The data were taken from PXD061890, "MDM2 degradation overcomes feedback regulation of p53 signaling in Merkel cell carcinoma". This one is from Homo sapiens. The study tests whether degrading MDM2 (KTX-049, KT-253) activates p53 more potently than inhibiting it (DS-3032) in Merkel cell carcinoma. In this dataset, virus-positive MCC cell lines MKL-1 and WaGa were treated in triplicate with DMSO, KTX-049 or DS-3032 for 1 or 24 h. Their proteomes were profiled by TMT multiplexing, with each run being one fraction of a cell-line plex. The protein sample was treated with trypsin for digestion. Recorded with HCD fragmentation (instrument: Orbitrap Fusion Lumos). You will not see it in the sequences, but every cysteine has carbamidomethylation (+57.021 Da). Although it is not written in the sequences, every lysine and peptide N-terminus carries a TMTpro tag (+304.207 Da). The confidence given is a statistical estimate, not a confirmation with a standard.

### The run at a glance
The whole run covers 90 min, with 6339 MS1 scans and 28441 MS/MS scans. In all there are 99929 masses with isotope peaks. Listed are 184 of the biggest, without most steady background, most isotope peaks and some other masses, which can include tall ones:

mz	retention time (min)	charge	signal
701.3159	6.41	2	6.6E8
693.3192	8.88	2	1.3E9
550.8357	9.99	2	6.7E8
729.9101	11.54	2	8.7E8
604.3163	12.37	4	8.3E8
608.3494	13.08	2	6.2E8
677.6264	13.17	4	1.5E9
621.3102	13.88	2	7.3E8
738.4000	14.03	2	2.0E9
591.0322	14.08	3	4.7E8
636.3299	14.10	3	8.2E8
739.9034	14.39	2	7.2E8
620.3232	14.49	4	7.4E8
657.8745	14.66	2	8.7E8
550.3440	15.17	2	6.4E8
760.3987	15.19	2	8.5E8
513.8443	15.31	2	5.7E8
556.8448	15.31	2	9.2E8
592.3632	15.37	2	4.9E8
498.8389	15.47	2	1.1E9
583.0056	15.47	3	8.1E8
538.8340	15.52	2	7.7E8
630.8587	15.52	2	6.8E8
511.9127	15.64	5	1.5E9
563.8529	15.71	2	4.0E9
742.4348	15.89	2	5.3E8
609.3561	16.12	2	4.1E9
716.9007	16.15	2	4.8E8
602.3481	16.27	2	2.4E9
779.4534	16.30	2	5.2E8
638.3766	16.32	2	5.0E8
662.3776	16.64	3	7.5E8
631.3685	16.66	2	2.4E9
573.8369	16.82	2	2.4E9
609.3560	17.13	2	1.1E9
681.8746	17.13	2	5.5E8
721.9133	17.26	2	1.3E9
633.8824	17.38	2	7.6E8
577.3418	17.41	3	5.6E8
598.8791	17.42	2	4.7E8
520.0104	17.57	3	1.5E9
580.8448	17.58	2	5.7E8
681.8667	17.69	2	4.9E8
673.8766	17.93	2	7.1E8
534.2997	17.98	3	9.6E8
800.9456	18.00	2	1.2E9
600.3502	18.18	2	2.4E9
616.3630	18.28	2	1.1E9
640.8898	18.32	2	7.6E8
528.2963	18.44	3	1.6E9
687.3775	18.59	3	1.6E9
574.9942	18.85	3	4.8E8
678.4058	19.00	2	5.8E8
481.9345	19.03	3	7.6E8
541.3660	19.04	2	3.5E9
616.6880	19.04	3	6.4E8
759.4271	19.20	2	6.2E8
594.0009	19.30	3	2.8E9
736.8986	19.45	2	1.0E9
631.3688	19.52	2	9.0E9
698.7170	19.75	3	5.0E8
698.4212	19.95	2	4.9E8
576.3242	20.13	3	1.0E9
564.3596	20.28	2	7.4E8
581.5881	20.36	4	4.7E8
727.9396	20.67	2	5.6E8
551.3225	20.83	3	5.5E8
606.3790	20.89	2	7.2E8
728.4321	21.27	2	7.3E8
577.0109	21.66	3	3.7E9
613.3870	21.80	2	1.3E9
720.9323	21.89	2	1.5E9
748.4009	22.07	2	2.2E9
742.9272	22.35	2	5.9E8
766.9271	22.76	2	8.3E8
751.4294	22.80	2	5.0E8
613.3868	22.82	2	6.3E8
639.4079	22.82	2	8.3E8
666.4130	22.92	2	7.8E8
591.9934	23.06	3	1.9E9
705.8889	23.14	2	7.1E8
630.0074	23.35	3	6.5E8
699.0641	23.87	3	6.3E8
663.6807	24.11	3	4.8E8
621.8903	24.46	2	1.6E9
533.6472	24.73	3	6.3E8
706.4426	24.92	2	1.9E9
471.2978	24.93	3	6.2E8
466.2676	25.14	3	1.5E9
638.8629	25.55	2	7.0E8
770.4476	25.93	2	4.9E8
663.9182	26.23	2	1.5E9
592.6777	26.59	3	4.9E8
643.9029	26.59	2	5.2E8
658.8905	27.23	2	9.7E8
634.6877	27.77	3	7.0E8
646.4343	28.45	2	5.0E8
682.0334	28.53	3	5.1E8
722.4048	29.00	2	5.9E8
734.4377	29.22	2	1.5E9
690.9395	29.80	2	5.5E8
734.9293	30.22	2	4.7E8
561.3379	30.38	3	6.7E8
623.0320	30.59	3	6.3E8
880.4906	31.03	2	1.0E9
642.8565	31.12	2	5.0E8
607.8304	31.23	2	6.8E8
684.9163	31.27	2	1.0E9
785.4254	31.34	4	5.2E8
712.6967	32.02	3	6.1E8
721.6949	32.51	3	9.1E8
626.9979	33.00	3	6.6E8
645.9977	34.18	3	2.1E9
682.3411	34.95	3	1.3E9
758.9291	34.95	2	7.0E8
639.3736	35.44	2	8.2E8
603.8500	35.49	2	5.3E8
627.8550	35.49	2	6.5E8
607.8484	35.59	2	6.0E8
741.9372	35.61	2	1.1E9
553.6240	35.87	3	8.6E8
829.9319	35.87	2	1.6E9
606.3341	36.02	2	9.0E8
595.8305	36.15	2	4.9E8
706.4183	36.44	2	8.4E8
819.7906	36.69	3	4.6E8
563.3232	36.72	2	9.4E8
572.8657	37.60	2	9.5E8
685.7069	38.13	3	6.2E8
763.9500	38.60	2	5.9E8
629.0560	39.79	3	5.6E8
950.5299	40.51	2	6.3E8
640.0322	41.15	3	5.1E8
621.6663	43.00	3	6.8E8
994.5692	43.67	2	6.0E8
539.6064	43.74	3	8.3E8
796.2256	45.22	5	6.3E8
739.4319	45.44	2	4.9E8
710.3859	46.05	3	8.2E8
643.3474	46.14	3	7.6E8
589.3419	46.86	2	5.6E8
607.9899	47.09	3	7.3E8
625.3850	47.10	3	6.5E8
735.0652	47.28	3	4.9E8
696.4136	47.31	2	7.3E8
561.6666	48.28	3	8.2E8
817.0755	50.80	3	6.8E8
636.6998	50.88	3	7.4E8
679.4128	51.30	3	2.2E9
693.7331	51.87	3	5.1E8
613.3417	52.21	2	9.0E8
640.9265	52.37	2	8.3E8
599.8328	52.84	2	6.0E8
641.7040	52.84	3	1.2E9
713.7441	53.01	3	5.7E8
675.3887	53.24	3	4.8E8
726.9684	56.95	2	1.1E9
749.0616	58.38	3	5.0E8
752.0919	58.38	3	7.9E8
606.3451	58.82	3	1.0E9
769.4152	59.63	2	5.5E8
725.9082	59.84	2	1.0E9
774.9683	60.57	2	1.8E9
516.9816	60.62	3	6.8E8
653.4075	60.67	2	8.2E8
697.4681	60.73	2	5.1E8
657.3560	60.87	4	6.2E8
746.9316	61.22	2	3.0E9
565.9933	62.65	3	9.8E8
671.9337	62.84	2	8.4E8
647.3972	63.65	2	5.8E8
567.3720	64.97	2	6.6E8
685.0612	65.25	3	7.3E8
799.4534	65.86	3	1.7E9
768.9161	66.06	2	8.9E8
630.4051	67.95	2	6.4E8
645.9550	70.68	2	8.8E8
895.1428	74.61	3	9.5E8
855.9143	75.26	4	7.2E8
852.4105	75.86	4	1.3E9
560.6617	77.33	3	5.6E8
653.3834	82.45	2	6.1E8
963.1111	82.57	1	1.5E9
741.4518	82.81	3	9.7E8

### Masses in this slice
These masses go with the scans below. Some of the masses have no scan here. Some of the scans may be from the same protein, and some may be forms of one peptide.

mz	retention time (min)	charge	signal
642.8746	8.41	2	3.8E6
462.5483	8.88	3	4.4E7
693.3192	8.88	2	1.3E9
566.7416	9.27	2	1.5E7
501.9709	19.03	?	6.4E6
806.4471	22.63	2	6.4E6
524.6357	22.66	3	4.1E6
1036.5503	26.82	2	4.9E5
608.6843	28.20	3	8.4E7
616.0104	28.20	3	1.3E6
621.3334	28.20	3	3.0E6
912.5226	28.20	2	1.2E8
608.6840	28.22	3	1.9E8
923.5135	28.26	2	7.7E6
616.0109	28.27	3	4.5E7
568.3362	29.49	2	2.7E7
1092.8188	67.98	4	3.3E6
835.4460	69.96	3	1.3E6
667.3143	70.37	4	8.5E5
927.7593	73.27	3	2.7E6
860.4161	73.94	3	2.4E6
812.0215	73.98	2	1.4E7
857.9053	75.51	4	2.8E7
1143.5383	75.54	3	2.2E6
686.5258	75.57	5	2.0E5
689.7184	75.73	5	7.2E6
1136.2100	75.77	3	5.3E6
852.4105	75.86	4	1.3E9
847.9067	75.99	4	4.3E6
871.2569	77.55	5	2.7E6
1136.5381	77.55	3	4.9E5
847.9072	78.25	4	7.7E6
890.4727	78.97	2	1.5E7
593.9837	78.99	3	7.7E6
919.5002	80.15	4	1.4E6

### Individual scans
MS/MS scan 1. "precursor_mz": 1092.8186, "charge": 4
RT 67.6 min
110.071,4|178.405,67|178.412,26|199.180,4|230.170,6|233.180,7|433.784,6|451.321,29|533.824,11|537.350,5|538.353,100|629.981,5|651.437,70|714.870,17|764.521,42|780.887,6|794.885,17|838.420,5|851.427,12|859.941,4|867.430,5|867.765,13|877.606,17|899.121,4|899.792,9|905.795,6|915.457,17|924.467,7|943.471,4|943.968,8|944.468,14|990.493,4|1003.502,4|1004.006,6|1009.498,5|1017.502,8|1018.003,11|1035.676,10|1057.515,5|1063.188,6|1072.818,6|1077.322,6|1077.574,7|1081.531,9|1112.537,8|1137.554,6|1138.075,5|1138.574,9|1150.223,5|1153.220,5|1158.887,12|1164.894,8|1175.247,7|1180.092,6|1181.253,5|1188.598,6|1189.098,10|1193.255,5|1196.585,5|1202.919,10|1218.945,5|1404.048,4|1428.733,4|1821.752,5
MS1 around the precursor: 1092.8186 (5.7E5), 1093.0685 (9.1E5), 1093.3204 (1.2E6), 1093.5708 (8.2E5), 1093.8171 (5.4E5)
Top candidate: KEAESCDCLQGFQLTHSLGGGTGSGM[Oxidation]GTLLISK, medium; or KEAESCDCLQGFQLTHSLGGGTGSGM[Oxidation]GTLLLSK, very low
Source protein: Tubulin beta chain (TUBB, P07437) (or a close relative)
Peaks accounted for, assuming the first: y2 538.35 | y3 651.44 | y4 764.52 | y1 451.32 | b8(2+) 794.89 | b10(2+) 915.46 | b7(2+) 714.87 | y5 877.61 | b11(2+) M+1 944.47 | b17(3+) M+1 867.77 | b9(2+) 851.43 | b12(2+) M+1 1018.00 | b4(2+) 533.82 | b15(2+) M+1 1189.10 | y7 1035.68 | b13(2+) 1081.53 | b14(2+) M+1 1138.57 | b11(2+) 943.97 | b12(2+) 1017.50 | b15-17(2+) 1180.09 | b15(2+) 1188.60 | b2(2+) 433.78 | b14(2+) 1138.08 | b16(3+) 838.42 | b17(3+) 867.43 | imm(H) 110.07 | b7 1428.73

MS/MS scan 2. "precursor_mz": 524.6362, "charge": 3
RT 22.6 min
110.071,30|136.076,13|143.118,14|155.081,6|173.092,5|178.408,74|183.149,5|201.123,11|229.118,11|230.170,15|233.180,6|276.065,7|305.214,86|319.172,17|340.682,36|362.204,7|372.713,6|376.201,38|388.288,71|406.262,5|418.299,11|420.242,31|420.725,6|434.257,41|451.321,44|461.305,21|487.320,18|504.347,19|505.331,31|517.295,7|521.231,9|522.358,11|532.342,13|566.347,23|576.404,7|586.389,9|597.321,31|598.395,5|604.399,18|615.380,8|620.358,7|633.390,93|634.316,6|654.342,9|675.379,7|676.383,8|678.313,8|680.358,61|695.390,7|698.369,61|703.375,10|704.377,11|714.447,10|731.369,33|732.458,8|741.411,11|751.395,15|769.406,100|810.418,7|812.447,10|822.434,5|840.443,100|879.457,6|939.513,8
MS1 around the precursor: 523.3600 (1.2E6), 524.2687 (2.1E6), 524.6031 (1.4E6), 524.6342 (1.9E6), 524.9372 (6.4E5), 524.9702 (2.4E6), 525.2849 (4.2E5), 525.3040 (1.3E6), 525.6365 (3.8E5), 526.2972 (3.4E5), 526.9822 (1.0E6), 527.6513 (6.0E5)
Top candidate: EYTAAVE[Dehydrated]AK, fairly high
Source protein: Prohibitin-2 (PHB2, Q99623)
Peaks accounted for: b4 769.41 | b5 840.44 | y3 633.39 | whole tag 305.21 | b3-18 680.36 | b3 698.37 | y1 451.32 | b1 434.26 | y2-17 505.33 | b2 597.32 | y2-18 504.35 | b4-18 751.40 | imm(Y) 136.08 | a4 741.41 | y2 522.36 | a5 812.45 | y4-18 714.45 | y4 732.46 | b6 939.51 | y3-18 615.38 | int. TA-18 155.08 | a1 406.26 | int. TA 173.09 | b5-18 822.43

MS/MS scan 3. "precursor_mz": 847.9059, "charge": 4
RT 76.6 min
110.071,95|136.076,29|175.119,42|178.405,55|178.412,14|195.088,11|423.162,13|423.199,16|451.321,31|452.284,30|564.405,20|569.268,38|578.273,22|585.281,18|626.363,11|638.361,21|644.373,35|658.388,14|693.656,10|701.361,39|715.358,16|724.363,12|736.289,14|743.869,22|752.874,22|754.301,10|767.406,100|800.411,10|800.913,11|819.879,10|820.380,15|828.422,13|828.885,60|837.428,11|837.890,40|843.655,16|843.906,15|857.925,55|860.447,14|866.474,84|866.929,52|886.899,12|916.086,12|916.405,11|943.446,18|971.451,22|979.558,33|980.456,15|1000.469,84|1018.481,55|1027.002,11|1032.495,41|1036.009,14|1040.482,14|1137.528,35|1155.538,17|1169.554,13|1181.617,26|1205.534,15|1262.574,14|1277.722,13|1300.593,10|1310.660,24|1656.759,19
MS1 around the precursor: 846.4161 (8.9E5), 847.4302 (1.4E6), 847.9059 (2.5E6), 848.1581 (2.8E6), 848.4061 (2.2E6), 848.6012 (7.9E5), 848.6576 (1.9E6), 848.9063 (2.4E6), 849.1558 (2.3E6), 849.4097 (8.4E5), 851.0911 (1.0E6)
Top candidate: not identified

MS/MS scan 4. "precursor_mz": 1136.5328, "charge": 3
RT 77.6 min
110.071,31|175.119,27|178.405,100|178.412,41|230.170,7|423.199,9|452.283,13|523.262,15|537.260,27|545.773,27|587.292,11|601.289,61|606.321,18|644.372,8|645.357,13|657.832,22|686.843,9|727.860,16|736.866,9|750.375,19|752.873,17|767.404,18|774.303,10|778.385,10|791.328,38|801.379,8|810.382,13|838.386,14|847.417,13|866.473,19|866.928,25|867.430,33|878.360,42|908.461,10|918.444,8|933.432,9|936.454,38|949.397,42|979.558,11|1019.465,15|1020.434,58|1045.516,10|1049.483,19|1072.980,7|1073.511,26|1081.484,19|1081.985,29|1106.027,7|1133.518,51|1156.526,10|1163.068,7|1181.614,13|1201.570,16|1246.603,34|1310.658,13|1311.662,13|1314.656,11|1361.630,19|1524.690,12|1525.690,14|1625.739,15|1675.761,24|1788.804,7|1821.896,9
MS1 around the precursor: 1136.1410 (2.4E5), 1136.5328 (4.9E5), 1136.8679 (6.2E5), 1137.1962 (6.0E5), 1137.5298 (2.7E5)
Top candidate: FWEVISDEHGIDPTGTYHGDSDLQ[Deamidated]LDR, medium
Source protein: Tubulin beta chain (TUBB, P07437), if the peptide is right
Peaks accounted for: b12(2+) M+1 867.43 | imm(H) 110.07 | y1 175.12 | b12(2+) 866.93 | y15 1675.76 | b4 866.47 | y19(2+) 1049.48 | b3 767.40 | b10(2+) 752.87 | y9 1019.47 | y15(2+) 838.39 | b8 M+1 1311.66 | b7 1181.61 | b8 1310.66 | y7 847.42 | b1 452.28 | y5 645.36 | b5 979.56 | y10 1156.53 | int. HGID 423.20
Probable co-eluting peptide: WDGSWHQLGTM[Oxidation]YTYDILAASPCCQAR (3+, m/z 1136.52): b2 606.32 | b4 750.38 | y6 791.33 | y7 878.36 | b5 936.45 | y8 949.40 | y9 1020.43 | b6 1073.51 | y10 1133.52 | b7 1201.57 | y11 1246.60 | b8 1314.66 | y12 1361.63 | y13 1524.69 | y14 1625.74 | y15 1788.80

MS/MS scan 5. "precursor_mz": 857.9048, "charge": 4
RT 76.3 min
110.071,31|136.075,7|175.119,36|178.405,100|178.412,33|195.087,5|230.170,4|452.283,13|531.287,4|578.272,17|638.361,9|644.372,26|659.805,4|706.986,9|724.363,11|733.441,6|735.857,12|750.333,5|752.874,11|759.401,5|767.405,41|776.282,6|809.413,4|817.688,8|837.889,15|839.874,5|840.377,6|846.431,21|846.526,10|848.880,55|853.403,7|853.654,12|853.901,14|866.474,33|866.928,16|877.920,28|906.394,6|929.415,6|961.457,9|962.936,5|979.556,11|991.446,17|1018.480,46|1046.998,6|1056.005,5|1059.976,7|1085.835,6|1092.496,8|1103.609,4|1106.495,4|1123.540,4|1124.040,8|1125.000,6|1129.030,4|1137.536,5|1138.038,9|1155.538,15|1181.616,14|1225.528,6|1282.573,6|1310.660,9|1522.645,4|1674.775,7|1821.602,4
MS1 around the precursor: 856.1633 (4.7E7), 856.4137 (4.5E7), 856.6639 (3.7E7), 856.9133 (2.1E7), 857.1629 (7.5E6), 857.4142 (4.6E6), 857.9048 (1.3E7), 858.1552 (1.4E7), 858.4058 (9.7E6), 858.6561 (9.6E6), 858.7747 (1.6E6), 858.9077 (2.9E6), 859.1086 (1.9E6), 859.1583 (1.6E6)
Top candidate: FWEVISDEHGIDPTGTYHGDSDLQLDR + a sodium ion in place of a proton (+21.982 Da) (site open), fairly high
Source protein: Tubulin beta chain (TUBB, P07437)
Peaks accounted for: y9 1018.48 | b3 767.41 | y1 175.12 | b4 866.47 | imm(H) 110.07 | b12(2+) 877.92 | y5 644.37 | y7 846.43 | y18(2+) 991.45 | y10(2+) 578.27 | y10 1155.54 | y15(2+) 837.89 | precursor-17(4+) M+1 853.90 | b7 1181.62 | b1 452.28 | precursor-17(4+) 853.65 | b9(2+) 724.36 | b10(2+) 752.87 | b5 979.56 | b8 1310.66 | b2 638.36 | b17(2+) M+1 1138.04 | y19(3+) 706.99 | y8 961.46 | precursor-18(4+) 853.40 | imm(Y) 136.08 | y15 1674.78 | y19(2+) 1059.98 | y16(2+) 906.39 | y22(2+) 1225.53 | b16-18(2+) 1047.00 | b17(2+) 1137.54 | int. HG 195.09 | b16(2+) 1056.01 | y17(2+) 962.94 | y6 759.40 | y4 531.29 | y11(2+) 659.81 | b11(2+) 809.41

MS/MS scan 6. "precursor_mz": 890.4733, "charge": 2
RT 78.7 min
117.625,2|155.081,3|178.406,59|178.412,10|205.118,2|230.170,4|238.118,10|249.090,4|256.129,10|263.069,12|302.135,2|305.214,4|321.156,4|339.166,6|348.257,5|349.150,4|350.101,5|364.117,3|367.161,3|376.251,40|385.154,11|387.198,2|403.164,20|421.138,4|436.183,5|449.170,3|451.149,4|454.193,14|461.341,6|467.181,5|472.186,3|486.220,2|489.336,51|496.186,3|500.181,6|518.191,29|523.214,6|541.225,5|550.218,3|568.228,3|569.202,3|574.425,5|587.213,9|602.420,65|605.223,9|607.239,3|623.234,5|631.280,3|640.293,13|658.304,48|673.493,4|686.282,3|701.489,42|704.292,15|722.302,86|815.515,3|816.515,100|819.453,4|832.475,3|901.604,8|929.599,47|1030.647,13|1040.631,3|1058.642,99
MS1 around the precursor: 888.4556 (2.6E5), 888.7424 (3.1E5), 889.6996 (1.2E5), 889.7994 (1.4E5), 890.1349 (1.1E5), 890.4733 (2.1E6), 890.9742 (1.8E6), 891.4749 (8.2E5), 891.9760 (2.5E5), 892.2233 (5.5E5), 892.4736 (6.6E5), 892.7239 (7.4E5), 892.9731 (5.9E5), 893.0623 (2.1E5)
Top candidate: AILVDLEPGTM[Oxidation]DSV, high
Source protein: Tubulin beta chain (TUBB, P07437) (or a close relative)
Peaks accounted for: b5 816.52 | b7 1058.64 | y7 722.30 | b3 602.42 | b2 489.34 | y7-64 658.30 | b6 929.60 | b4 701.49 | b1 376.25 | int. PGTM[Oxidation]D 518.19 | int. PGTM[Oxidation] 403.16 | y7-18 704.29 | a7 1030.65 | int. M[Oxidation]D 263.07 | int. PGT 256.13 | int. PGT-18 238.12 | int. PGTM[Oxidation]DS 605.22 | a6 901.60 | a2 461.34 | y4 467.18 | a3 574.43 | int. M[Oxidation]DS 350.10 | a1 348.26 | whole tag 305.21 | int. GTM[Oxidation]D 421.14 | a4 673.49 | int. TM[Oxidation] 249.09 | int. TM[Oxidation]DS 451.15 | b7-18 1040.63 | int. TM[Oxidation]D 364.12 | int. PG 155.08 | y5 568.23 | y6-18 607.24 | y5-18 550.22 | y4-18 449.17 | y2 205.12 | y3-18 302.14

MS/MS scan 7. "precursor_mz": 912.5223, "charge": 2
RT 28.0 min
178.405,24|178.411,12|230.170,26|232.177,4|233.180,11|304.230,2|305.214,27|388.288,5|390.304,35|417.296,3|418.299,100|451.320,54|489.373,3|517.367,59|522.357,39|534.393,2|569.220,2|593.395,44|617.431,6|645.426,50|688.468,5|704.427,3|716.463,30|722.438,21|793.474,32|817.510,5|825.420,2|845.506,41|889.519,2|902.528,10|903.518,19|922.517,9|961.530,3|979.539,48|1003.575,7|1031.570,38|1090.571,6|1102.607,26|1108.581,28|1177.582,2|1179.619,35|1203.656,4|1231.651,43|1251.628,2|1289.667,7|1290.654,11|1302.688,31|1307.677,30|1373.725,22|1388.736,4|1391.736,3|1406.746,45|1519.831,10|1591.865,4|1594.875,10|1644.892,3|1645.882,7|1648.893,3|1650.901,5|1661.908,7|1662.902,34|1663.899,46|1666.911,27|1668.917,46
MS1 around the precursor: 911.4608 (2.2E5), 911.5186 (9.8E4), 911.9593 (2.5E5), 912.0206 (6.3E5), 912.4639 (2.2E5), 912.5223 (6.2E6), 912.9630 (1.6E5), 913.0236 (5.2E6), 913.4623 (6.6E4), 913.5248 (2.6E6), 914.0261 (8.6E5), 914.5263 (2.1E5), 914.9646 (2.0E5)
Top candidate: IVQAEGEAEAAK, high
Source protein: Prohibitin-2 (PHB2, Q99623)
Peaks accounted for: b1 418.30 | b2 517.37 | y1 451.32 | b3 645.43 | y7 979.54 | y11 1406.75 | y3 593.40 | b9 1231.65 | b5 845.51 | y2 522.36 | b7 1031.57 | y9 1179.62 | a1 390.30 | y5 793.47 | b10 1302.69 | b4 716.46 | y10 1307.68 | y8 1108.58 | whole tag 305.21 | b8 1102.61 | b11 1373.73 | y4 722.44 | precursor-18(2+) 903.52 | y10-17 1290.65 | b6 902.53 | y6 922.52 | y10-18 1289.67 | a7 1003.58 | a3 617.43 | y8-18 1090.57 | a5 817.51 | a4 688.47 | a9 1203.66 | y11-18 1388.74 | y4-18 704.43 | a2 489.37 | y7-18 961.53

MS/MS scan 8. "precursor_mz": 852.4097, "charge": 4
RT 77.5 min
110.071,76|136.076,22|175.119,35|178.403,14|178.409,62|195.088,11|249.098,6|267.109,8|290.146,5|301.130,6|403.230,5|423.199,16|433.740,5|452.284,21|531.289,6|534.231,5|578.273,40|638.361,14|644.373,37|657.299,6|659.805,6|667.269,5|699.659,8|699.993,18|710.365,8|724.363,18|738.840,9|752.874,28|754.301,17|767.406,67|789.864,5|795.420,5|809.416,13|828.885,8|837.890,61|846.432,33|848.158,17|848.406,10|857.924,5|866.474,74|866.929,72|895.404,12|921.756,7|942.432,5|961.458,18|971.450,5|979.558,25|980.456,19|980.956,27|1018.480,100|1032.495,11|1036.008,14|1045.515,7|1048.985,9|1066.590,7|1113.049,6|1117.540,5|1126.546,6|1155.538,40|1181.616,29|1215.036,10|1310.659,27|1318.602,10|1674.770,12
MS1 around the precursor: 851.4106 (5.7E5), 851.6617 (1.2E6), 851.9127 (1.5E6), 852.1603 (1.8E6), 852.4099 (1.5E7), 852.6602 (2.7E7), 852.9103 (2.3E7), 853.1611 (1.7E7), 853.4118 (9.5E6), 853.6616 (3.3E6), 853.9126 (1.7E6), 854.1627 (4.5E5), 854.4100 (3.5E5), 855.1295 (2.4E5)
Relative to scan 5, the neutral mass is about 21.98 Da lighter. Recurring here: that scan's y7, y8, y9, y10, y10(2+), y11(2+), y15 and y15(2+). Shifted by that mass, divided by the ion's charge: scan 5's b12(2+) to 866.93, b17(2+) to 1126.55, y16(2+) to 895.40, y18(2+) to 980.46, y19(2+) to 1048.99.
Top candidate: FWEVISDEHGIDPTGTYHGDSDLQLDR, high
Source protein: Tubulin beta chain (TUBB, P07437)
Peaks accounted for: y9 1018.48 | imm(H) 110.07 | b4 866.47 | b12(2+) 866.93 | b3 767.41 | y15(2+) 837.89 | y10(2+) 578.27 | y10 1155.54 | y5 644.37 | y1 175.12 | y7 846.43 | b7 1181.62 | b10(2+) 752.87 | b8 1310.66 | y18(2+) M+1 980.96 | b5 979.56 | imm(Y) 136.08 | b1 452.28 | y18(2+) 980.46 | b9(2+) 724.36 | y8 961.46 | y19(3+) M+1 699.99 | precursor-17(4+) 848.16 | int. HGID 423.20 | b16-18(2+) 1036.01 | b2 638.36 | b11(2+) 809.42 | y15 1674.77 | y16(2+) 895.40 | int. HG 195.09 | precursor-17(4+) M+1 848.41 | y11 1318.60 | y13(2+) 738.84 | y19(2+) 1048.99 | y19(3+) 699.66 | y15-18(2+) 828.89 | int. EH 267.11 | b22(3+) 921.76 | b6 1066.59 | y11(2+) 659.81 | int. PTGTYH 657.30 | int. YH 301.13 | y4 531.29 | b17(2+) 1126.55 | int. EH-18 249.10 | y2 290.15 | b12-18(2+) 857.92 | b17-18(2+) 1117.54 | y18-18(2+) 971.45 | y3 403.23

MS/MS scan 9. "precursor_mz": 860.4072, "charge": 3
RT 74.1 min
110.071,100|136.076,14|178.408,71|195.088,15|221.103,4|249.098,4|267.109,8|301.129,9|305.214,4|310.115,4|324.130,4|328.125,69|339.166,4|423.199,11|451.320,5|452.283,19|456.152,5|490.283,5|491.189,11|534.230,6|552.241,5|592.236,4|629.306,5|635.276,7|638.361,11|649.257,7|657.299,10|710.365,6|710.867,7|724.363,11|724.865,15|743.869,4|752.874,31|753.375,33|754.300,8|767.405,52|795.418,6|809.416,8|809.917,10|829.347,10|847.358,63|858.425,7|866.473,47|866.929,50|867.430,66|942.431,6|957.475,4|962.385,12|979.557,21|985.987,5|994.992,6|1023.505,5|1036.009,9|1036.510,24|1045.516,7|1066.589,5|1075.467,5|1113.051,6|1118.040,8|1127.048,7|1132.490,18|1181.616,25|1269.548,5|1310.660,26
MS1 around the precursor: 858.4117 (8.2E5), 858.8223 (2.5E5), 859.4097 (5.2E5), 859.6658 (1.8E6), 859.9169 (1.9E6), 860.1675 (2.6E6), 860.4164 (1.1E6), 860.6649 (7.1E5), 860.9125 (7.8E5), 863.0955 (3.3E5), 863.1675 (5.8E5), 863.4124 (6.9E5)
Relative to scan 8, this peptide measures about 827.41 Da lighter. The peaks in common include that scan's b5, b6, b7, b8, b9(2+), b10(2+), b11(2+) and b12(2+). Moved by the same mass, divided by the ion's charge: scan 8's y10 to 328.13 (y3 here), y11 to 491.19 (y4 here), y15 to 847.36 (y8 here), y19(2+) to 635.28 (y12(2+) here).
Top candidate: FWEVISDEHGIDPTGTYHGD, high
Source protein: Tubulin beta chain (TUBB, P07437) (or a close relative)
Peaks accounted for: imm(H) 110.07 | y3 328.13 | b12(2+) M+1 867.43 | y8 847.36 | b3 767.41 | b12(2+) 866.93 | b4 866.47 | b10(2+) M+1 753.38 | b10(2+) 752.87 | b8 1310.66 | b7 1181.62 | b5 979.56 | b1 452.28 | y11 1132.49 | b9(2+) M+1 724.87 | int. HG 195.09 | imm(Y) 136.08 | y9 962.39 | b9(2+) 724.36 | b2 638.36 | int. HGID 423.20 | y4 491.19 | b11(2+) M+1 809.92 | int. PTGTYH 657.30 | y8-18 829.35 | b16-18(2+) 1036.01 | int. YH 301.13 | int. EH 267.11 | b11(2+) 809.42 | y6 649.26 | y12(2+) 635.28 | y10 1075.47 | y12 1269.55 | b6 1066.59 | whole tag 305.21 | y3-18 310.12 | y5 592.24 | int. EH-18 249.10 | b10-18(2+) 743.87 | int. EHG 324.13

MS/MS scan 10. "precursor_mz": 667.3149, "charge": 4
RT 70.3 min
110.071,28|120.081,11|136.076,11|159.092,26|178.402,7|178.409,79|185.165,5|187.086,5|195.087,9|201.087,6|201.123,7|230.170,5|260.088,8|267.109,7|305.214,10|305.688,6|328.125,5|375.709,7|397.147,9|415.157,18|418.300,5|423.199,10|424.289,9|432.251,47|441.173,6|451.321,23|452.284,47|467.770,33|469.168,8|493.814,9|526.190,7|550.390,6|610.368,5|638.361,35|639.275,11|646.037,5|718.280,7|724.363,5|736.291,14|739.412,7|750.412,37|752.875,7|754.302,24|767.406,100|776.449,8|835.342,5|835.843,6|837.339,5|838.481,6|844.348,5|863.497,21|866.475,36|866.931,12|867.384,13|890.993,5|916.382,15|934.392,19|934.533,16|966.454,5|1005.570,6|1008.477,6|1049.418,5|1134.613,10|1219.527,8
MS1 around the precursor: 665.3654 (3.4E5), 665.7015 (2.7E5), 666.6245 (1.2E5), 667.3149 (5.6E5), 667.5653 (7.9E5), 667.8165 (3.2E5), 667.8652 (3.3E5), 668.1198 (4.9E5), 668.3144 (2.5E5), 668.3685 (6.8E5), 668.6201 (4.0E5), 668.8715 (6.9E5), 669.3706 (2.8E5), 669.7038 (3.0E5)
Relative to scan 9, the neutral mass is about 87.03 Da heavier. Shared peaks include that scan's b1, b2, b3, b4, b9(2+), b10(2+) and b12(2+). Moved by the same mass: scan 9's y3 to 415.16 (y4 here), y6 to 736.29 (y7 here), y8 to 934.39 (y9 here), y9 to 1049.42 (y10 here), y11 to 1219.53 (y12 here).
Top candidate: FWEVISDEHGIDPTGTYHGDS, high
Source protein: Tubulin beta chain (TUBB, P07437) (or a close relative)
Peaks accounted for: b3 767.41 | b1 452.28 | b4 866.48 | b2 638.36 | imm(H) 110.07 | imm(W) 159.09 | y9 934.39 | y4 415.16 | y9-18 916.38 | y7 736.29 | b12(2+) 866.93 | imm(F) 120.08 | imm(Y) 136.08 | whole tag 305.21 | int. HGID 423.20 | int. HG 195.09 | y4-18 397.15 | a1 424.29 | y12 1219.53 | int. SDEH 469.17 | y3-18 260.09 | a3 739.41 | y7-18 718.28 | int. IS 201.12 | b10(2+) 752.88 | int. EH 267.11 | a4 838.48 | y16-18(2+) M+1 835.84 | y10 1049.42 | b9(2+) 724.36 | a2 610.37 | y16(2+) 844.35 | y16-18(2+) 835.34 | y8 837.34

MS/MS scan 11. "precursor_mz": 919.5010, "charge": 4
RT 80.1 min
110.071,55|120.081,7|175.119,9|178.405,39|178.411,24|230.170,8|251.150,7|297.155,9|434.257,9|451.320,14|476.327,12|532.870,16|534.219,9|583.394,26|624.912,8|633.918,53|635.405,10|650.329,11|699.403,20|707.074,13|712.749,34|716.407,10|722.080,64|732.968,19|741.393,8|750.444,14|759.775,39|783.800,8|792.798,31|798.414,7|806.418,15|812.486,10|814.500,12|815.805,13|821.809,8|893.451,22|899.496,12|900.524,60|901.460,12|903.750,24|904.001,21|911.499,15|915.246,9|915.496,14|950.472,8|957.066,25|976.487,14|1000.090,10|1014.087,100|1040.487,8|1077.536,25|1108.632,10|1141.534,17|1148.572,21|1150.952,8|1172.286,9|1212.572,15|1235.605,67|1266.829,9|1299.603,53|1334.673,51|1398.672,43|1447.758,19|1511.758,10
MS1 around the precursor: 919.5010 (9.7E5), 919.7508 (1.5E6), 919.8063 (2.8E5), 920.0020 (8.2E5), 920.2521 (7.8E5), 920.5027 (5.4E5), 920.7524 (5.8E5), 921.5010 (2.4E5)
Top candidate: TLKLTTPTYGDLNHLVSATM[Oxidation]SGVTTCLR, high
Source protein: Tubulin beta chain (TUBB, P07437) (or a close relative)
Peaks accounted for: b13(2+) 1014.09 | y12-64 1235.61 | b14(3+) 722.08 | b11(2+) 900.52 | imm(H) 110.07 | b6(2+) 633.92 | y12 1299.60 | y13-64 1334.67 | y13 1398.67 | b15(3+) 759.78 | b16(3+) 792.80 | b5(2+) 583.39 | b12(2+) 957.07 | y10-64 1077.54 | y8 893.45 | y11-64 1148.57 | b8(2+) 732.97 | y14-64 1447.76 | y10 1141.53 | b4(2+) 532.87 | y7 806.42 | y11 1212.57 | precursor-17(4+) M+1 915.50 | y9-64 976.49 | b9(2+) 814.50 | b3(2+) 476.33 | y5 650.33 | y14 1511.76 | precursor-17(4+) 915.25 | int. PTYGD 534.22 | b6 1266.83 | y1 175.12 | b17(3+) 821.81 | b6-18(2+) 624.91 | y9 1040.49 | int. HL 251.15

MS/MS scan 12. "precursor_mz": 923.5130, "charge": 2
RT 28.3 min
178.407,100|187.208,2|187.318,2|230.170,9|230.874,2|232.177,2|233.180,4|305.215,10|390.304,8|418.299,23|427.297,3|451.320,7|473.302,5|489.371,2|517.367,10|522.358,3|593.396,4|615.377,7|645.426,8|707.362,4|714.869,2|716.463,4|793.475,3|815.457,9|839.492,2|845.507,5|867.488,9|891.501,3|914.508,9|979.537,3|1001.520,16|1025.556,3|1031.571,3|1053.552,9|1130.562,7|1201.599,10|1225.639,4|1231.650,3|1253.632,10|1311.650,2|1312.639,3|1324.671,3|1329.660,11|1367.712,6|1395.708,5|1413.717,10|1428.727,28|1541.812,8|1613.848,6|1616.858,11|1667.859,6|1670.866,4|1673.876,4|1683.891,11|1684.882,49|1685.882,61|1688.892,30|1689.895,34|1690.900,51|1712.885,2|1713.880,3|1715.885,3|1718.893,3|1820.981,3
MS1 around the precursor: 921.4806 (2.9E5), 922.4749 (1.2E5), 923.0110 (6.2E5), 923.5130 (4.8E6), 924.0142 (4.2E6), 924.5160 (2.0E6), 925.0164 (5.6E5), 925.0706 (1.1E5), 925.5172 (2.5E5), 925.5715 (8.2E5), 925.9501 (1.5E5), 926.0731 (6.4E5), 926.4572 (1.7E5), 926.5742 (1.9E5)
Against scan 7, this peptide measures about 21.98 Da heavier. The peaks in common include scan 7's b2, b3, b4, b5, b7, y1, y2 and y3. Shifted by that mass: scan 7's b9 to 1253.63, b10 to 1324.67, b11 to 1395.71, y5 to 815.46, y7 to 1001.52.
Top candidate: IVQAEGEAEAAK + a sodium ion in place of a proton (+21.982 Da) (site open), fairly high
Source protein: Prohibitin-2 (PHB2, Q99623)
Peaks accounted for: y11 1428.73 | b1 418.30 | y7 1001.52 | y10 1329.66 | y9 1201.60 | b9 1253.63 | whole tag 305.22 | b2 517.37 | y5 815.46 | precursor-18(2+) 914.51 | a1 390.30 | b3 645.43 | y8 1130.56 | y1 451.32 | a11 1367.71 | b5 845.51 | b11 1395.71 | a9 1225.64 | y3 593.40 | b4 716.46 | y10-17 1312.64 | b7 1031.57 | b10 1324.67 | y2 522.36 | y10-18 1311.65 | y11(2+) 714.87 | a2 489.37

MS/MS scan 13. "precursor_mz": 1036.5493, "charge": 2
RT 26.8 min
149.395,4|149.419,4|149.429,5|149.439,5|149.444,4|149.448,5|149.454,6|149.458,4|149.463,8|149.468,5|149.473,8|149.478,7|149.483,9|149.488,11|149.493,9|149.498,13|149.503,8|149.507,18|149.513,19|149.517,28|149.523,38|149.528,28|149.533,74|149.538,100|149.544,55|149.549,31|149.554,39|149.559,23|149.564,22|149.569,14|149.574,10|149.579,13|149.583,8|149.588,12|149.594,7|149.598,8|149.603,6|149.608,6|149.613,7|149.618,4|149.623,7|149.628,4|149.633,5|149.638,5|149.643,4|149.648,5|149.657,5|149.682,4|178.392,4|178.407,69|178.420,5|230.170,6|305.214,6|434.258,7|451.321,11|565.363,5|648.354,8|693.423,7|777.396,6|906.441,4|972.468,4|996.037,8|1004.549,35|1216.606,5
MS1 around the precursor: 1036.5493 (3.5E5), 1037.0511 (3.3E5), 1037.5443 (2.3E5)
Top candidate: EVDEQ[Deamidated]M[Oxidation]LNVQNK, very low; or EVDEQM[Oxidation]LN[Deamidated]VQNK, very low
Source protein: Tubulin beta chain (TUBB, P07437) (or a close relative), if the peptide is right
Peaks accounted for, assuming the first: precursor-64(2+) 1004.55 | y1 451.32 | b3 648.35 | y3 693.42 | b1 434.26 | whole tag 305.21 | b4 777.40 | b8-64 1216.61 | y2 565.36 | b5 906.44

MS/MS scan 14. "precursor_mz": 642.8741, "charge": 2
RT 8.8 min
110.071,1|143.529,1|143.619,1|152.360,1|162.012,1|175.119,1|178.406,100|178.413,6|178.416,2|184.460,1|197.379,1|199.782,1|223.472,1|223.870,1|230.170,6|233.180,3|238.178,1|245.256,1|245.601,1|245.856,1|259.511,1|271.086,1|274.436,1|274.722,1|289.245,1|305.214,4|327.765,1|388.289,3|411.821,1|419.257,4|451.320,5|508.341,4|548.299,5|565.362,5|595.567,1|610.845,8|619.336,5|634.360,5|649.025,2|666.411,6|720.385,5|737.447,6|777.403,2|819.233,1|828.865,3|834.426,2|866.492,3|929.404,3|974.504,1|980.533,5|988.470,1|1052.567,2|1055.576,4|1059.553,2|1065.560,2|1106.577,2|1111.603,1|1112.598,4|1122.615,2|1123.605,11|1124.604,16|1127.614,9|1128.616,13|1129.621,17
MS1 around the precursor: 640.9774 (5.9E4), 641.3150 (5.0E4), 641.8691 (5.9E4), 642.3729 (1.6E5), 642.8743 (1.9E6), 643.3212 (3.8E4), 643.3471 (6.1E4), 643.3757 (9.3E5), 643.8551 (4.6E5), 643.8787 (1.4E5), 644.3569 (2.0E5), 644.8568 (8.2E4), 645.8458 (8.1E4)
Top candidate: NEATGGK, high
Source protein: Tubulin beta chain (TUBB, P07437) (or a close relative)
Peaks accounted for: y5 737.45 | y4 666.41 | y3 565.36 | b2 548.30 | y1 451.32 | precursor-17(2+) 634.36 | b3 619.34 | b4 720.39 | whole tag 305.21 | b1 419.26 | y2 508.34 | y6 866.49 | b5 777.40 | b6 834.43

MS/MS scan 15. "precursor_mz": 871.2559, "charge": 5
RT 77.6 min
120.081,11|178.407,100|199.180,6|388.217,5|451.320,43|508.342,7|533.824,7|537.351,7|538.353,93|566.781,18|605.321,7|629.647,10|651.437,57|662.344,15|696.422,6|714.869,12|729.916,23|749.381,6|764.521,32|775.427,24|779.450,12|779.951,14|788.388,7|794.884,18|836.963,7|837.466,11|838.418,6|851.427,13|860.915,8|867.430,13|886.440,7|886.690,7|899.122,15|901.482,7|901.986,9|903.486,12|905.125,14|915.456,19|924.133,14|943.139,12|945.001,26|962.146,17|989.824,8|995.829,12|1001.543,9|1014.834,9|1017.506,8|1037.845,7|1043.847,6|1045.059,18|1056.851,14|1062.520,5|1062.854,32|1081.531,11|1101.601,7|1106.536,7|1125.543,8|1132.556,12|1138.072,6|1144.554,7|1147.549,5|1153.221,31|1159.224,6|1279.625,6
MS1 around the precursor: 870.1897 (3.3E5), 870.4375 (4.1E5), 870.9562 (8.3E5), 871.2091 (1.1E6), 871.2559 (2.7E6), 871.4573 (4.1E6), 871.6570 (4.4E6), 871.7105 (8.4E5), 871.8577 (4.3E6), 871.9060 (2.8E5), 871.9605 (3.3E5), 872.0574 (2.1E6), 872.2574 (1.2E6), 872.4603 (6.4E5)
Top candidate: KEAESCDCLQGFQLTHSLGGGTGSGMGTLLISK, medium; or KEAESCDCLQGFQLTHSLGGGTGSGMGTLLLSK, very low
Source protein: Tubulin beta chain (TUBB, P07437) (or a close relative)
Peaks accounted for, assuming the first: y2 538.35 | y3 651.44 | y1 451.32 | y4 764.52 | b25(3+) 1062.85 | b10(2+) 915.46 | b8(2+) 794.88 | b21(3+) 962.15 | b18(3+) 905.13 | b19(3+) 924.13 | b17(3+) 867.43 | b9(2+) 851.43 | b22(3+) 995.83 | b7(2+) 714.87 | b20(3+) 943.14 | b13(2+) 1081.53 | imm(F) 120.08 | b23(3+) 1014.83 | b12(2+) 1017.51 | b27(3+) 1125.54 | b4(2+) 533.82 | b26(3+) 1106.54 | b24(3+) 1043.85 | b14(2+) 1138.07 | b28(3+) 1159.22 | b16(3+) 838.42

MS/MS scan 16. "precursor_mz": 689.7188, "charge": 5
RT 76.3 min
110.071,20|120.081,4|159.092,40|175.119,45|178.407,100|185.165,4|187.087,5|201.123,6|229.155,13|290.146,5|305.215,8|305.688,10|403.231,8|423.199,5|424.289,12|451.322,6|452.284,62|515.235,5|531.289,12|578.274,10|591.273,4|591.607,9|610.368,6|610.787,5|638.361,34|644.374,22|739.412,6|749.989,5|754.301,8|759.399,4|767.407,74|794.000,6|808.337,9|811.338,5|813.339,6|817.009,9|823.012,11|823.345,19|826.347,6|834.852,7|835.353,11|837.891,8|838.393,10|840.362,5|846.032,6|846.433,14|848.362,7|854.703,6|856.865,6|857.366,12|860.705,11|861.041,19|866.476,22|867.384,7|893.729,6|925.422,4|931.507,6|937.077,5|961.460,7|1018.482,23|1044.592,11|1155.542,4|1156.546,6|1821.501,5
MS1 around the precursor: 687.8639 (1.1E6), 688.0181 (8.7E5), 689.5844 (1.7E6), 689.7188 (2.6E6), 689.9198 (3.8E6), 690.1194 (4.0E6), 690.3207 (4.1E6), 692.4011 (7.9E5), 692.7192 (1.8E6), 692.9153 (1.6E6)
Against scan 8, the neutral mass is about 37.95 Da heavier. The peaks in common include scan 8's y4, y5, y7, y8, y9, y10, y10(2+) and y15(2+).
Top candidate: FWEVISDEHGIDPTGTYHGDSDLQLDR with a calcium ion in place of two protons (+37.947 Da) (unlocalised), fairly high
Source protein: Tubulin beta chain (TUBB, P07437)
Peaks accounted for: b3 767.41 | b1 452.28 | y1 175.12 | imm(W) 159.09 | b2 638.36 | y9 1018.48 | b4 866.48 | y5 644.37 | imm(H) 110.07 | y7 846.43 | a1 424.29 | y4 531.29 | y10(2+) 578.27 | y15(2+) M+1 838.39 | whole tag 305.22 | y3 403.23 | y15(2+) 837.89 | y8 961.46 | a2 610.37 | a3 739.41 | y10 M+1 1156.55 | int. IS 201.12 | y2 290.15 | y10 1155.54 | imm(F) 120.08 | b13-18(2+) 925.42 | y6 759.40

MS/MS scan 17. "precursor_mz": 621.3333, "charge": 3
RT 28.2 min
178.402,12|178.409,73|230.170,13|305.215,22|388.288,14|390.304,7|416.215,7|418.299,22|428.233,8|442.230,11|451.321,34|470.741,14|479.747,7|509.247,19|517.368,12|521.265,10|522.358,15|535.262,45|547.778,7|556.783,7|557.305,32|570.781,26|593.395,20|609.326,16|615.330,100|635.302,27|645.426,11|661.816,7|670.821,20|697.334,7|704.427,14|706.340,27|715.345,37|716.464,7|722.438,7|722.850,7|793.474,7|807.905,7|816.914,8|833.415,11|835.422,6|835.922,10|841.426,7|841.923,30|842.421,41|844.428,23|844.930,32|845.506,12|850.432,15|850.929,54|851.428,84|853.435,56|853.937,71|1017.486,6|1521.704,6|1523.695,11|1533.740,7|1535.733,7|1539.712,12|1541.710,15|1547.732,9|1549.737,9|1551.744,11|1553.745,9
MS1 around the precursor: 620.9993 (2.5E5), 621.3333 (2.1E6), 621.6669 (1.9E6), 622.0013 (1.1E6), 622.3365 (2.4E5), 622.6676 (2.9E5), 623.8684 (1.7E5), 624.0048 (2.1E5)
Against scan 7, this peptide measures about 37.95 Da heavier. Shared peaks include that scan's b3, b4, b5, y1, y2, y3, y4 and y5. Moved by the same mass: scan 7's y7 to 1017.49.
Top candidate: IVQAEGEAEAAK and a calcium ion in place of two protons (+37.947 Da), position not fixed by the fragments, fairly high
Source protein: Prohibitin-2 (PHB2, Q99623)
Peaks accounted for: precursor-18(3+) 615.33 | y1 451.32 | whole tag 305.22 | b1 418.30 | y3 593.40 | y7(2+) 509.25 | y2 522.36 | y4-18 704.43 | b2 517.37 | b5 845.51 | b3 645.43 | a1 390.30 | y5 793.47 | y4 722.44 | b4 716.46 | y11(2+) 722.85 | y7 1017.49

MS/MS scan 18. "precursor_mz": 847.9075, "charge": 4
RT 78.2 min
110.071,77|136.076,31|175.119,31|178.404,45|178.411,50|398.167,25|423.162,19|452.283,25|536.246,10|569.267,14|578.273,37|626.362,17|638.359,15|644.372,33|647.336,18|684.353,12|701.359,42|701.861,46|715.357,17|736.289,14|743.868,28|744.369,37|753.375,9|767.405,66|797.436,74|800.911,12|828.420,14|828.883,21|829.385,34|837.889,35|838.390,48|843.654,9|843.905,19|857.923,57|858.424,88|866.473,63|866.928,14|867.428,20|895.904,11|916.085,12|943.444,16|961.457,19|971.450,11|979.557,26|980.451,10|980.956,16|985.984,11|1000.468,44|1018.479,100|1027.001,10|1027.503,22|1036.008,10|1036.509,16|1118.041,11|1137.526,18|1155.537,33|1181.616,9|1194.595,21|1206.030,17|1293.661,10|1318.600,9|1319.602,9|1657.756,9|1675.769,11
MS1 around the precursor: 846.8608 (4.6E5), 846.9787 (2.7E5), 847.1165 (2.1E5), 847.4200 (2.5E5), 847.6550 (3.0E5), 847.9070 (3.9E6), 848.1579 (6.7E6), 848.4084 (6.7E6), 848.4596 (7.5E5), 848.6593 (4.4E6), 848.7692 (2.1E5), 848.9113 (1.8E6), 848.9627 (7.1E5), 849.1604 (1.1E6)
Relative to scan 8, the neutral mass is about 18.01 Da lighter. Shared peaks include scan 8's y5, y8, y9, y10, y10(2+), y11, y15(2+) and y18(2+). Moved by the same mass, divided by the ion's charge: scan 8's b9(2+) to 715.36, b10(2+) to 743.87, b12(2+) to 857.92.
Top candidate: FWEVISDE[Dehydrated]HGIDPTGTYHGDSDLQLDR, low; or FWEVIS[Dehydrated]DEHGIDPTGTYHGDSDLQLDR, very low; or FWEVISD[Dehydrated]EHGIDPTGTYHGDSDLQLDR, very low
Source protein: Tubulin beta chain (TUBB, P07437)
Peaks accounted for, assuming the first: y9 1018.48 | b12(2+) M+1 858.42 | imm(H) 110.07 | b3 767.41 | b4 866.47 | b12(2+) 857.92 | y15(2+) M+1 838.39 | y9-18 1000.47 | b10(2+) M+1 744.37 | y10(2+) 578.27 | y15(2+) 837.89 | y15-18(2+) M+1 829.39 | y5 644.37 | y10 1155.54 | y1 175.12 | imm(Y) 136.08 | b10(2+) 743.87 | b5 979.56 | b1 452.28 | b16-18(2+) M+1 1027.50 | y15-18(2+) 828.88 | precursor-17(4+) M+1 843.91 | y8 961.46 | y10-18 1137.53 | y5-18 626.36 | b9(2+) 715.36 | y8-18 943.44 | y18(2+) M+1 980.96 | b16(2+) M+1 1036.51 | b2 638.36 | y10-18(2+) 569.27 | y7-18 828.42 | y18-18(2+) 971.45 | b16(2+) 1036.01 | b16-18(2+) 1027.00 | y18(2+) 980.45 | y15-17 1657.76 | precursor-17(4+) 843.65 | b7 1181.62 | y11 M+1 1319.60 | y11 1318.60

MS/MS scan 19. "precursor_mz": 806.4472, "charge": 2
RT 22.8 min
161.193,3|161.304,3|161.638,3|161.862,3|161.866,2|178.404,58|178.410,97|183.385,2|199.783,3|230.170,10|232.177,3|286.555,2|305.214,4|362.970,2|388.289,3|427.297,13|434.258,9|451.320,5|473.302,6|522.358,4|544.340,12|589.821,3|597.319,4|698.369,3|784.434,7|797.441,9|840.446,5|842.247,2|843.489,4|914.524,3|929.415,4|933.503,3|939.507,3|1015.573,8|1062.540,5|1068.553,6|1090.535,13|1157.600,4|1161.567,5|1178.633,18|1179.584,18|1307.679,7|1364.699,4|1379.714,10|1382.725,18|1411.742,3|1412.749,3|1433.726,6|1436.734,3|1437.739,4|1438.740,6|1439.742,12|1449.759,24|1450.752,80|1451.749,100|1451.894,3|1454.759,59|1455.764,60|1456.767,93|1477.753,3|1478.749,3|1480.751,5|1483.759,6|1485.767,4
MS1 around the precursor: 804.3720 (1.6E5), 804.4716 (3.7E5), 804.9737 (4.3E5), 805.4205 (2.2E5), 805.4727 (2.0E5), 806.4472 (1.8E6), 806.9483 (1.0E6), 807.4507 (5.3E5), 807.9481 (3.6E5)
Top candidate: EYTAAVEAK with a sodium ion in place of a proton (+21.982 Da); the site is not settled, low
Source protein: Prohibitin-2 (PHB2, Q99623), if the peptide is right
Peaks accounted for: y8 1178.63 | b7 1090.54 | b1 434.26 | precursor-18(2+) 797.44 | y7 1015.57 | a7 1062.54 | b8 1161.57 | y1 451.32 | b5 840.45 | y5 843.49 | whole tag 305.21 | y2 522.36 | b2 597.32 | y8(2+) 589.82 | y6 914.52 | b6 939.51 | b3 698.37

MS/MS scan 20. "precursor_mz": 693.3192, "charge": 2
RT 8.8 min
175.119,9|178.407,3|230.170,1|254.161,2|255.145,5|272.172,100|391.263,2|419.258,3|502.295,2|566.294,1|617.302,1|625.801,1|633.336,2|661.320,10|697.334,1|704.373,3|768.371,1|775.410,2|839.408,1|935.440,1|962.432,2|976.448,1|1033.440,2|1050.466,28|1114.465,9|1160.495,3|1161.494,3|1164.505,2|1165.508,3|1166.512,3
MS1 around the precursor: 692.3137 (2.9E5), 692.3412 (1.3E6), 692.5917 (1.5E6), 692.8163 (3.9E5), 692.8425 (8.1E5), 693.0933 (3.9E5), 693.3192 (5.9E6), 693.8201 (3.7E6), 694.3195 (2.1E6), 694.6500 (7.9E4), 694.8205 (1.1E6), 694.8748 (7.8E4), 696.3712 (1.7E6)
Top candidate: NM[Oxidation]MAACDPR, fairly high
Source protein: Tubulin beta chain (TUBB, P07437) (or a close relative)
Peaks accounted for: y2 272.17 | b7-64 1050.47 | precursor-64(2+) 661.32 | b7 1114.47 | y1 175.12 | y2-17 255.15 | b1 419.26 | b4-64 704.37 | b5-64 775.41 | y2-18 254.16 | b3-64 633.34 | a1 391.26 | b2-64 502.30 | b4 768.37 | b2 566.29 | b6-64 935.44 | b5 839.41 | b3 697.33

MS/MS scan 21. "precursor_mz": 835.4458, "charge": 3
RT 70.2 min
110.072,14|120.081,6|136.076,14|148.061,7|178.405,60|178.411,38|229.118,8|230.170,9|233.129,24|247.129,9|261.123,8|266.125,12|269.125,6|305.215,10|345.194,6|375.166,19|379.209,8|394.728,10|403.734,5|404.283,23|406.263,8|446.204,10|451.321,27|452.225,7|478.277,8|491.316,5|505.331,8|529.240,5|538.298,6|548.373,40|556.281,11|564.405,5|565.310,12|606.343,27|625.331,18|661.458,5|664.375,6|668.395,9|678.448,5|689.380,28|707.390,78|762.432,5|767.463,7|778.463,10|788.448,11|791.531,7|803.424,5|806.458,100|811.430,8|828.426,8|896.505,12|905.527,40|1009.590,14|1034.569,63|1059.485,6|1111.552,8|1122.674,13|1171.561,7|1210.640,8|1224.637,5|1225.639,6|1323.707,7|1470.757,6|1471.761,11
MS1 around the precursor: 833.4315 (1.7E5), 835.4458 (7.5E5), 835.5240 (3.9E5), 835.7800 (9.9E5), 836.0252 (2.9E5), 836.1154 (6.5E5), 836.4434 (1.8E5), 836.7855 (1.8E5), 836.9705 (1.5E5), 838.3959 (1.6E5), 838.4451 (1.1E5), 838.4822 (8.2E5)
Top candidate: VSDTVVEPYNATLSVHQLVE, high
Source protein: Tubulin beta chain (TUBB, P07437) (or a close relative)
Peaks accounted for: b5 806.46 | b4 707.39 | b7 1034.57 | b6 905.53 | b4-18 689.38 | b3 606.34 | int. PY-28 233.13 | b1 404.28 | int. PYN 375.17 | y5 625.33 | imm(Y) 136.08 | imm(H) 110.07 | int. HQ 266.13 | b5-18 788.45 | a5 778.46 | int. PYNA 446.20 | whole tag 305.22 | y2 247.13 | y7 811.43 | y11 1210.64 | int. PY 261.12 | int. HQL 379.21 | y2-18 229.12 | int. VHQL 478.28 | y1 148.06 | int. SVHQ 452.23 | y13 1470.76 | b2 491.32

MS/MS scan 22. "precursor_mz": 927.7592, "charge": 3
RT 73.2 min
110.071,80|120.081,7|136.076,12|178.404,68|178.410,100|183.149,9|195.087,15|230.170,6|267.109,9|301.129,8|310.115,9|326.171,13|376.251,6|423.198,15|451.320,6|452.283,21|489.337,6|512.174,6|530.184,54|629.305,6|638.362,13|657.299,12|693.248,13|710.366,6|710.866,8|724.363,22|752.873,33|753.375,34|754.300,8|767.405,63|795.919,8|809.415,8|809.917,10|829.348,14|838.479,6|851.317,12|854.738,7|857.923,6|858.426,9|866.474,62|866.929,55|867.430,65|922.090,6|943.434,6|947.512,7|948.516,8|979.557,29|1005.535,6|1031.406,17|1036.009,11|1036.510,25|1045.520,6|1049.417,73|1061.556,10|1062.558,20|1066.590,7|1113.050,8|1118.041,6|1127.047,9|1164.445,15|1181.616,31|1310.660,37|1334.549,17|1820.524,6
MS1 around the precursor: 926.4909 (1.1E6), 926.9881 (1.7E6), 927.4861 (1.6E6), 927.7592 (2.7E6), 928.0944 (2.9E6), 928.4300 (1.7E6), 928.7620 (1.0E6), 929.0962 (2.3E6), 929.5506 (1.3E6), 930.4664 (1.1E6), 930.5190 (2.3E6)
Against scan 10, this peptide measures about 115.03 Da heavier. Shared peaks include scan 10's b1, b2, b3, b4, b9(2+), b10(2+) and b12(2+). Shifted by that mass: that scan's y4 to 530.18 (y5 here), y7 to 851.32 (y8 here), y9 to 1049.42 (y10 here), y10 to 1164.45 (y11 here), y12 to 1334.55 (y13 here).
Top candidate: FWEVISDEHGIDPTGTYHGDSD, high
Source protein: Tubulin beta chain (TUBB, P07437) (or a close relative)
Peaks accounted for: imm(H) 110.07 | y10 1049.42 | b12(2+) M+1 867.43 | b3 767.41 | b4 866.47 | b12(2+) 866.93 | y5 530.18 | b8 1310.66 | b10(2+) M+1 753.38 | b10(2+) 752.87 | b7 1181.62 | b5 979.56 | b16-18(2+) M+1 1036.51 | b9(2+) 724.36 | b1 452.28 | y10-18 1031.41 | y13 1334.55 | int. HG 195.09 | y11 1164.45 | int. HGID 423.20 | int. IDP 326.17 | y6 693.25 | b2 638.36 | int. PTGTYH 657.30 | y8 851.32 | imm(Y) 136.08 | b16-18(2+) 1036.01 | b11(2+) M+1 809.92 | int. HGD 310.12 | int. EH 267.11 | b12-18(2+) M+1 858.43 | b11(2+) 809.42 | int. YH 301.13 | b6 1066.59 | imm(F) 120.08 | y5-18 512.17 | a4 838.48 | b12-18(2+) 857.92 | precursor-17(3+) 922.09

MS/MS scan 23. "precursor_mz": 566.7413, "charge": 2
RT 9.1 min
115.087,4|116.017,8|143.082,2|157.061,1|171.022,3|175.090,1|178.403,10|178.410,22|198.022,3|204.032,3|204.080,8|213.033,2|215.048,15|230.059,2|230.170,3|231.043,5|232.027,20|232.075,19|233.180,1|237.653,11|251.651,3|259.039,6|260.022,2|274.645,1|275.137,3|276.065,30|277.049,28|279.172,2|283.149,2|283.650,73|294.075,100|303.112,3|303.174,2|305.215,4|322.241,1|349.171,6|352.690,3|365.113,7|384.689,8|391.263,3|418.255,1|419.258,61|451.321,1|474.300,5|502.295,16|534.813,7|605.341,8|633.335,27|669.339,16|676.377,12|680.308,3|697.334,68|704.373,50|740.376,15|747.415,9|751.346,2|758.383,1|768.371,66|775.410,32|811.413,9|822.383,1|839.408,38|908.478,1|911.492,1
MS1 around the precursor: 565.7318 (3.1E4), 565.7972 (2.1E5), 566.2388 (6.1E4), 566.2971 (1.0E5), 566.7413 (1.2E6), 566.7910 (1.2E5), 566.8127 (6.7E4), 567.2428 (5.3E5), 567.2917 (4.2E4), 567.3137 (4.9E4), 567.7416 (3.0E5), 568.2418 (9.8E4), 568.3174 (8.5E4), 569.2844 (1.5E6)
Compared with scan 20, the neutral mass is about 253.16 Da lighter. The peaks in common include that scan's b1, b3, b4 and b5.
Top candidate: NM[Oxidation]MAACD, fairly high; or NMM[Oxidation]AACD, very low
Source protein: Tubulin beta chain (TUBB, P07437) (or a close relative)
Peaks accounted for, assuming the first: y2 294.08 | b3 697.33 | b4 768.37 | b1 419.26 | b4-64 704.37 | b5 839.41 | b5-64 775.41 | y2-18 276.07 | b3-64 633.34 | int. AC 232.08 | a3 669.34 | b2-64 502.30 | a4 740.38 | a5 811.41 | int. AC-28 204.08 | y3 365.11 | int. AA-28 115.09 | whole tag 305.22 | a1 391.26 | b3-17 680.31 | int. AAC 303.11 | b4-17 751.35 | int. AA 143.08 | b5-17 822.38

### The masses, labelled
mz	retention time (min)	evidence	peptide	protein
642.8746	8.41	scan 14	NEATGGK	TUBB (or a close relative)
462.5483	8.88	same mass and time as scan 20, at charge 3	NM[Oxidation]MAACDPR	TUBB (or a close relative)
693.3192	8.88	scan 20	NM[Oxidation]MAACDPR	TUBB (or a close relative)
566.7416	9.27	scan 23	NM[Oxidation]MAACD (site uncertain)	TUBB (or a close relative)
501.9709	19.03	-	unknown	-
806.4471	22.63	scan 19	EYTAAVEAK + a sodium ion in place of a proton (+21.982 Da) (site open) (only a guess)	PHB2, if the peptide is right
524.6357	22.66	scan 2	EYTAAVE[Dehydrated]AK	PHB2
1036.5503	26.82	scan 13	EVDEQ[Deamidated]M[Oxidation]LNVQNK (only a guess)	TUBB (or a close relative), if the peptide is right
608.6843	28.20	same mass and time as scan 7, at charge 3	IVQAEGEAEAAK	PHB2
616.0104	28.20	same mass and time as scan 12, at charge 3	IVQAEGEAEAAK with a sodium ion in place of a proton (+21.982 Da) (unlocalised)	PHB2
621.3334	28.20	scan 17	IVQAEGEAEAAK with a calcium ion in place of two protons (+37.947 Da) (unlocalised)	PHB2
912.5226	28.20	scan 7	IVQAEGEAEAAK	PHB2
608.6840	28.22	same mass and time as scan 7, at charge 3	IVQAEGEAEAAK	PHB2
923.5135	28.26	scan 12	IVQAEGEAEAAK + a sodium ion in place of a proton (+21.982 Da) (site open)	PHB2
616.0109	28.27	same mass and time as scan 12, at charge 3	IVQAEGEAEAAK + a sodium ion in place of a proton (+21.982 Da) (site open)	PHB2
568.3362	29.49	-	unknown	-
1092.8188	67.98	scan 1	KEAESCDCLQGFQLTHSLGGGTGSGM[Oxidation]GTLLISK (I or L uncertain)	TUBB (or a close relative)
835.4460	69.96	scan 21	VSDTVVEPYNATLSVHQLVE	TUBB (or a close relative)
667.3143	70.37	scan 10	FWEVISDEHGIDPTGTYHGDS	TUBB (or a close relative)
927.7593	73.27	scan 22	FWEVISDEHGIDPTGTYHGDSD	TUBB (or a close relative)
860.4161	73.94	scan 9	FWEVISDEHGIDPTGTYHGD	TUBB (or a close relative)
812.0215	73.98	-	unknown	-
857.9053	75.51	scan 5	FWEVISDEHGIDPTGTYHGDSDLQLDR with a sodium ion in place of a proton (+21.982 Da); the site is not settled	TUBB
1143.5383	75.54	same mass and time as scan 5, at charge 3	FWEVISDEHGIDPTGTYHGDSDLQLDR + a sodium ion in place of a proton (+21.982 Da) (site open)	TUBB
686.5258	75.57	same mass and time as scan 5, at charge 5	FWEVISDEHGIDPTGTYHGDSDLQLDR plus a sodium ion in place of a proton (+21.982 Da), site not determined	TUBB
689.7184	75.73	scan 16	FWEVISDEHGIDPTGTYHGDSDLQLDR + a calcium ion in place of two protons (+37.947 Da) (site open)	TUBB
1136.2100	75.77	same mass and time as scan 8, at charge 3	FWEVISDEHGIDPTGTYHGDSDLQLDR	TUBB
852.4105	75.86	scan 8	FWEVISDEHGIDPTGTYHGDSDLQLDR	TUBB
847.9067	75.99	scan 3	unknown	-
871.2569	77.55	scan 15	KEAESCDCLQGFQLTHSLGGGTGSGMGTLLISK (I or L uncertain)	TUBB (or a close relative)
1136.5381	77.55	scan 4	FWEVISDEHGIDPTGTYHGDSDLQ[Deamidated]LDR (uncertain)	TUBB, if the peptide is right
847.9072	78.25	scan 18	FWEVISDE[Dehydrated]HGIDPTGTYHGDSDLQLDR (site uncertain)	TUBB
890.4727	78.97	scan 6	AILVDLEPGTM[Oxidation]DSV	TUBB (or a close relative)
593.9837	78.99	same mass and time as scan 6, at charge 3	AILVDLEPGTM[Oxidation]DSV	TUBB (or a close relative)
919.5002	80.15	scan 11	TLKLTTPTYGDLNHLVSATM[Oxidation]SGVTTCLR	TUBB (or a close relative)

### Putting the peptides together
- Scans 1, 5, 6, 8, 9, 10, 11, 14, 15, 16, 18, 20, 21, 22 and 23: 11 peptides of Tubulin beta chain (TUBB, P07437). These scans cover residues 20-46, 52-58, 63-76, 122-154, 175-194, 214-241 and 298-306 of its 444 residues. 10 of the peptides could also come from a close relative. Scans 4 and 13 may belong here too.
- Scans 2, 7, 12 and 17: 2 peptides of Prohibitin-2 (PHB2, Q99623). These scans cover residues 192-200 and 225-236 of its 299 residues. Scan 19 may belong here too.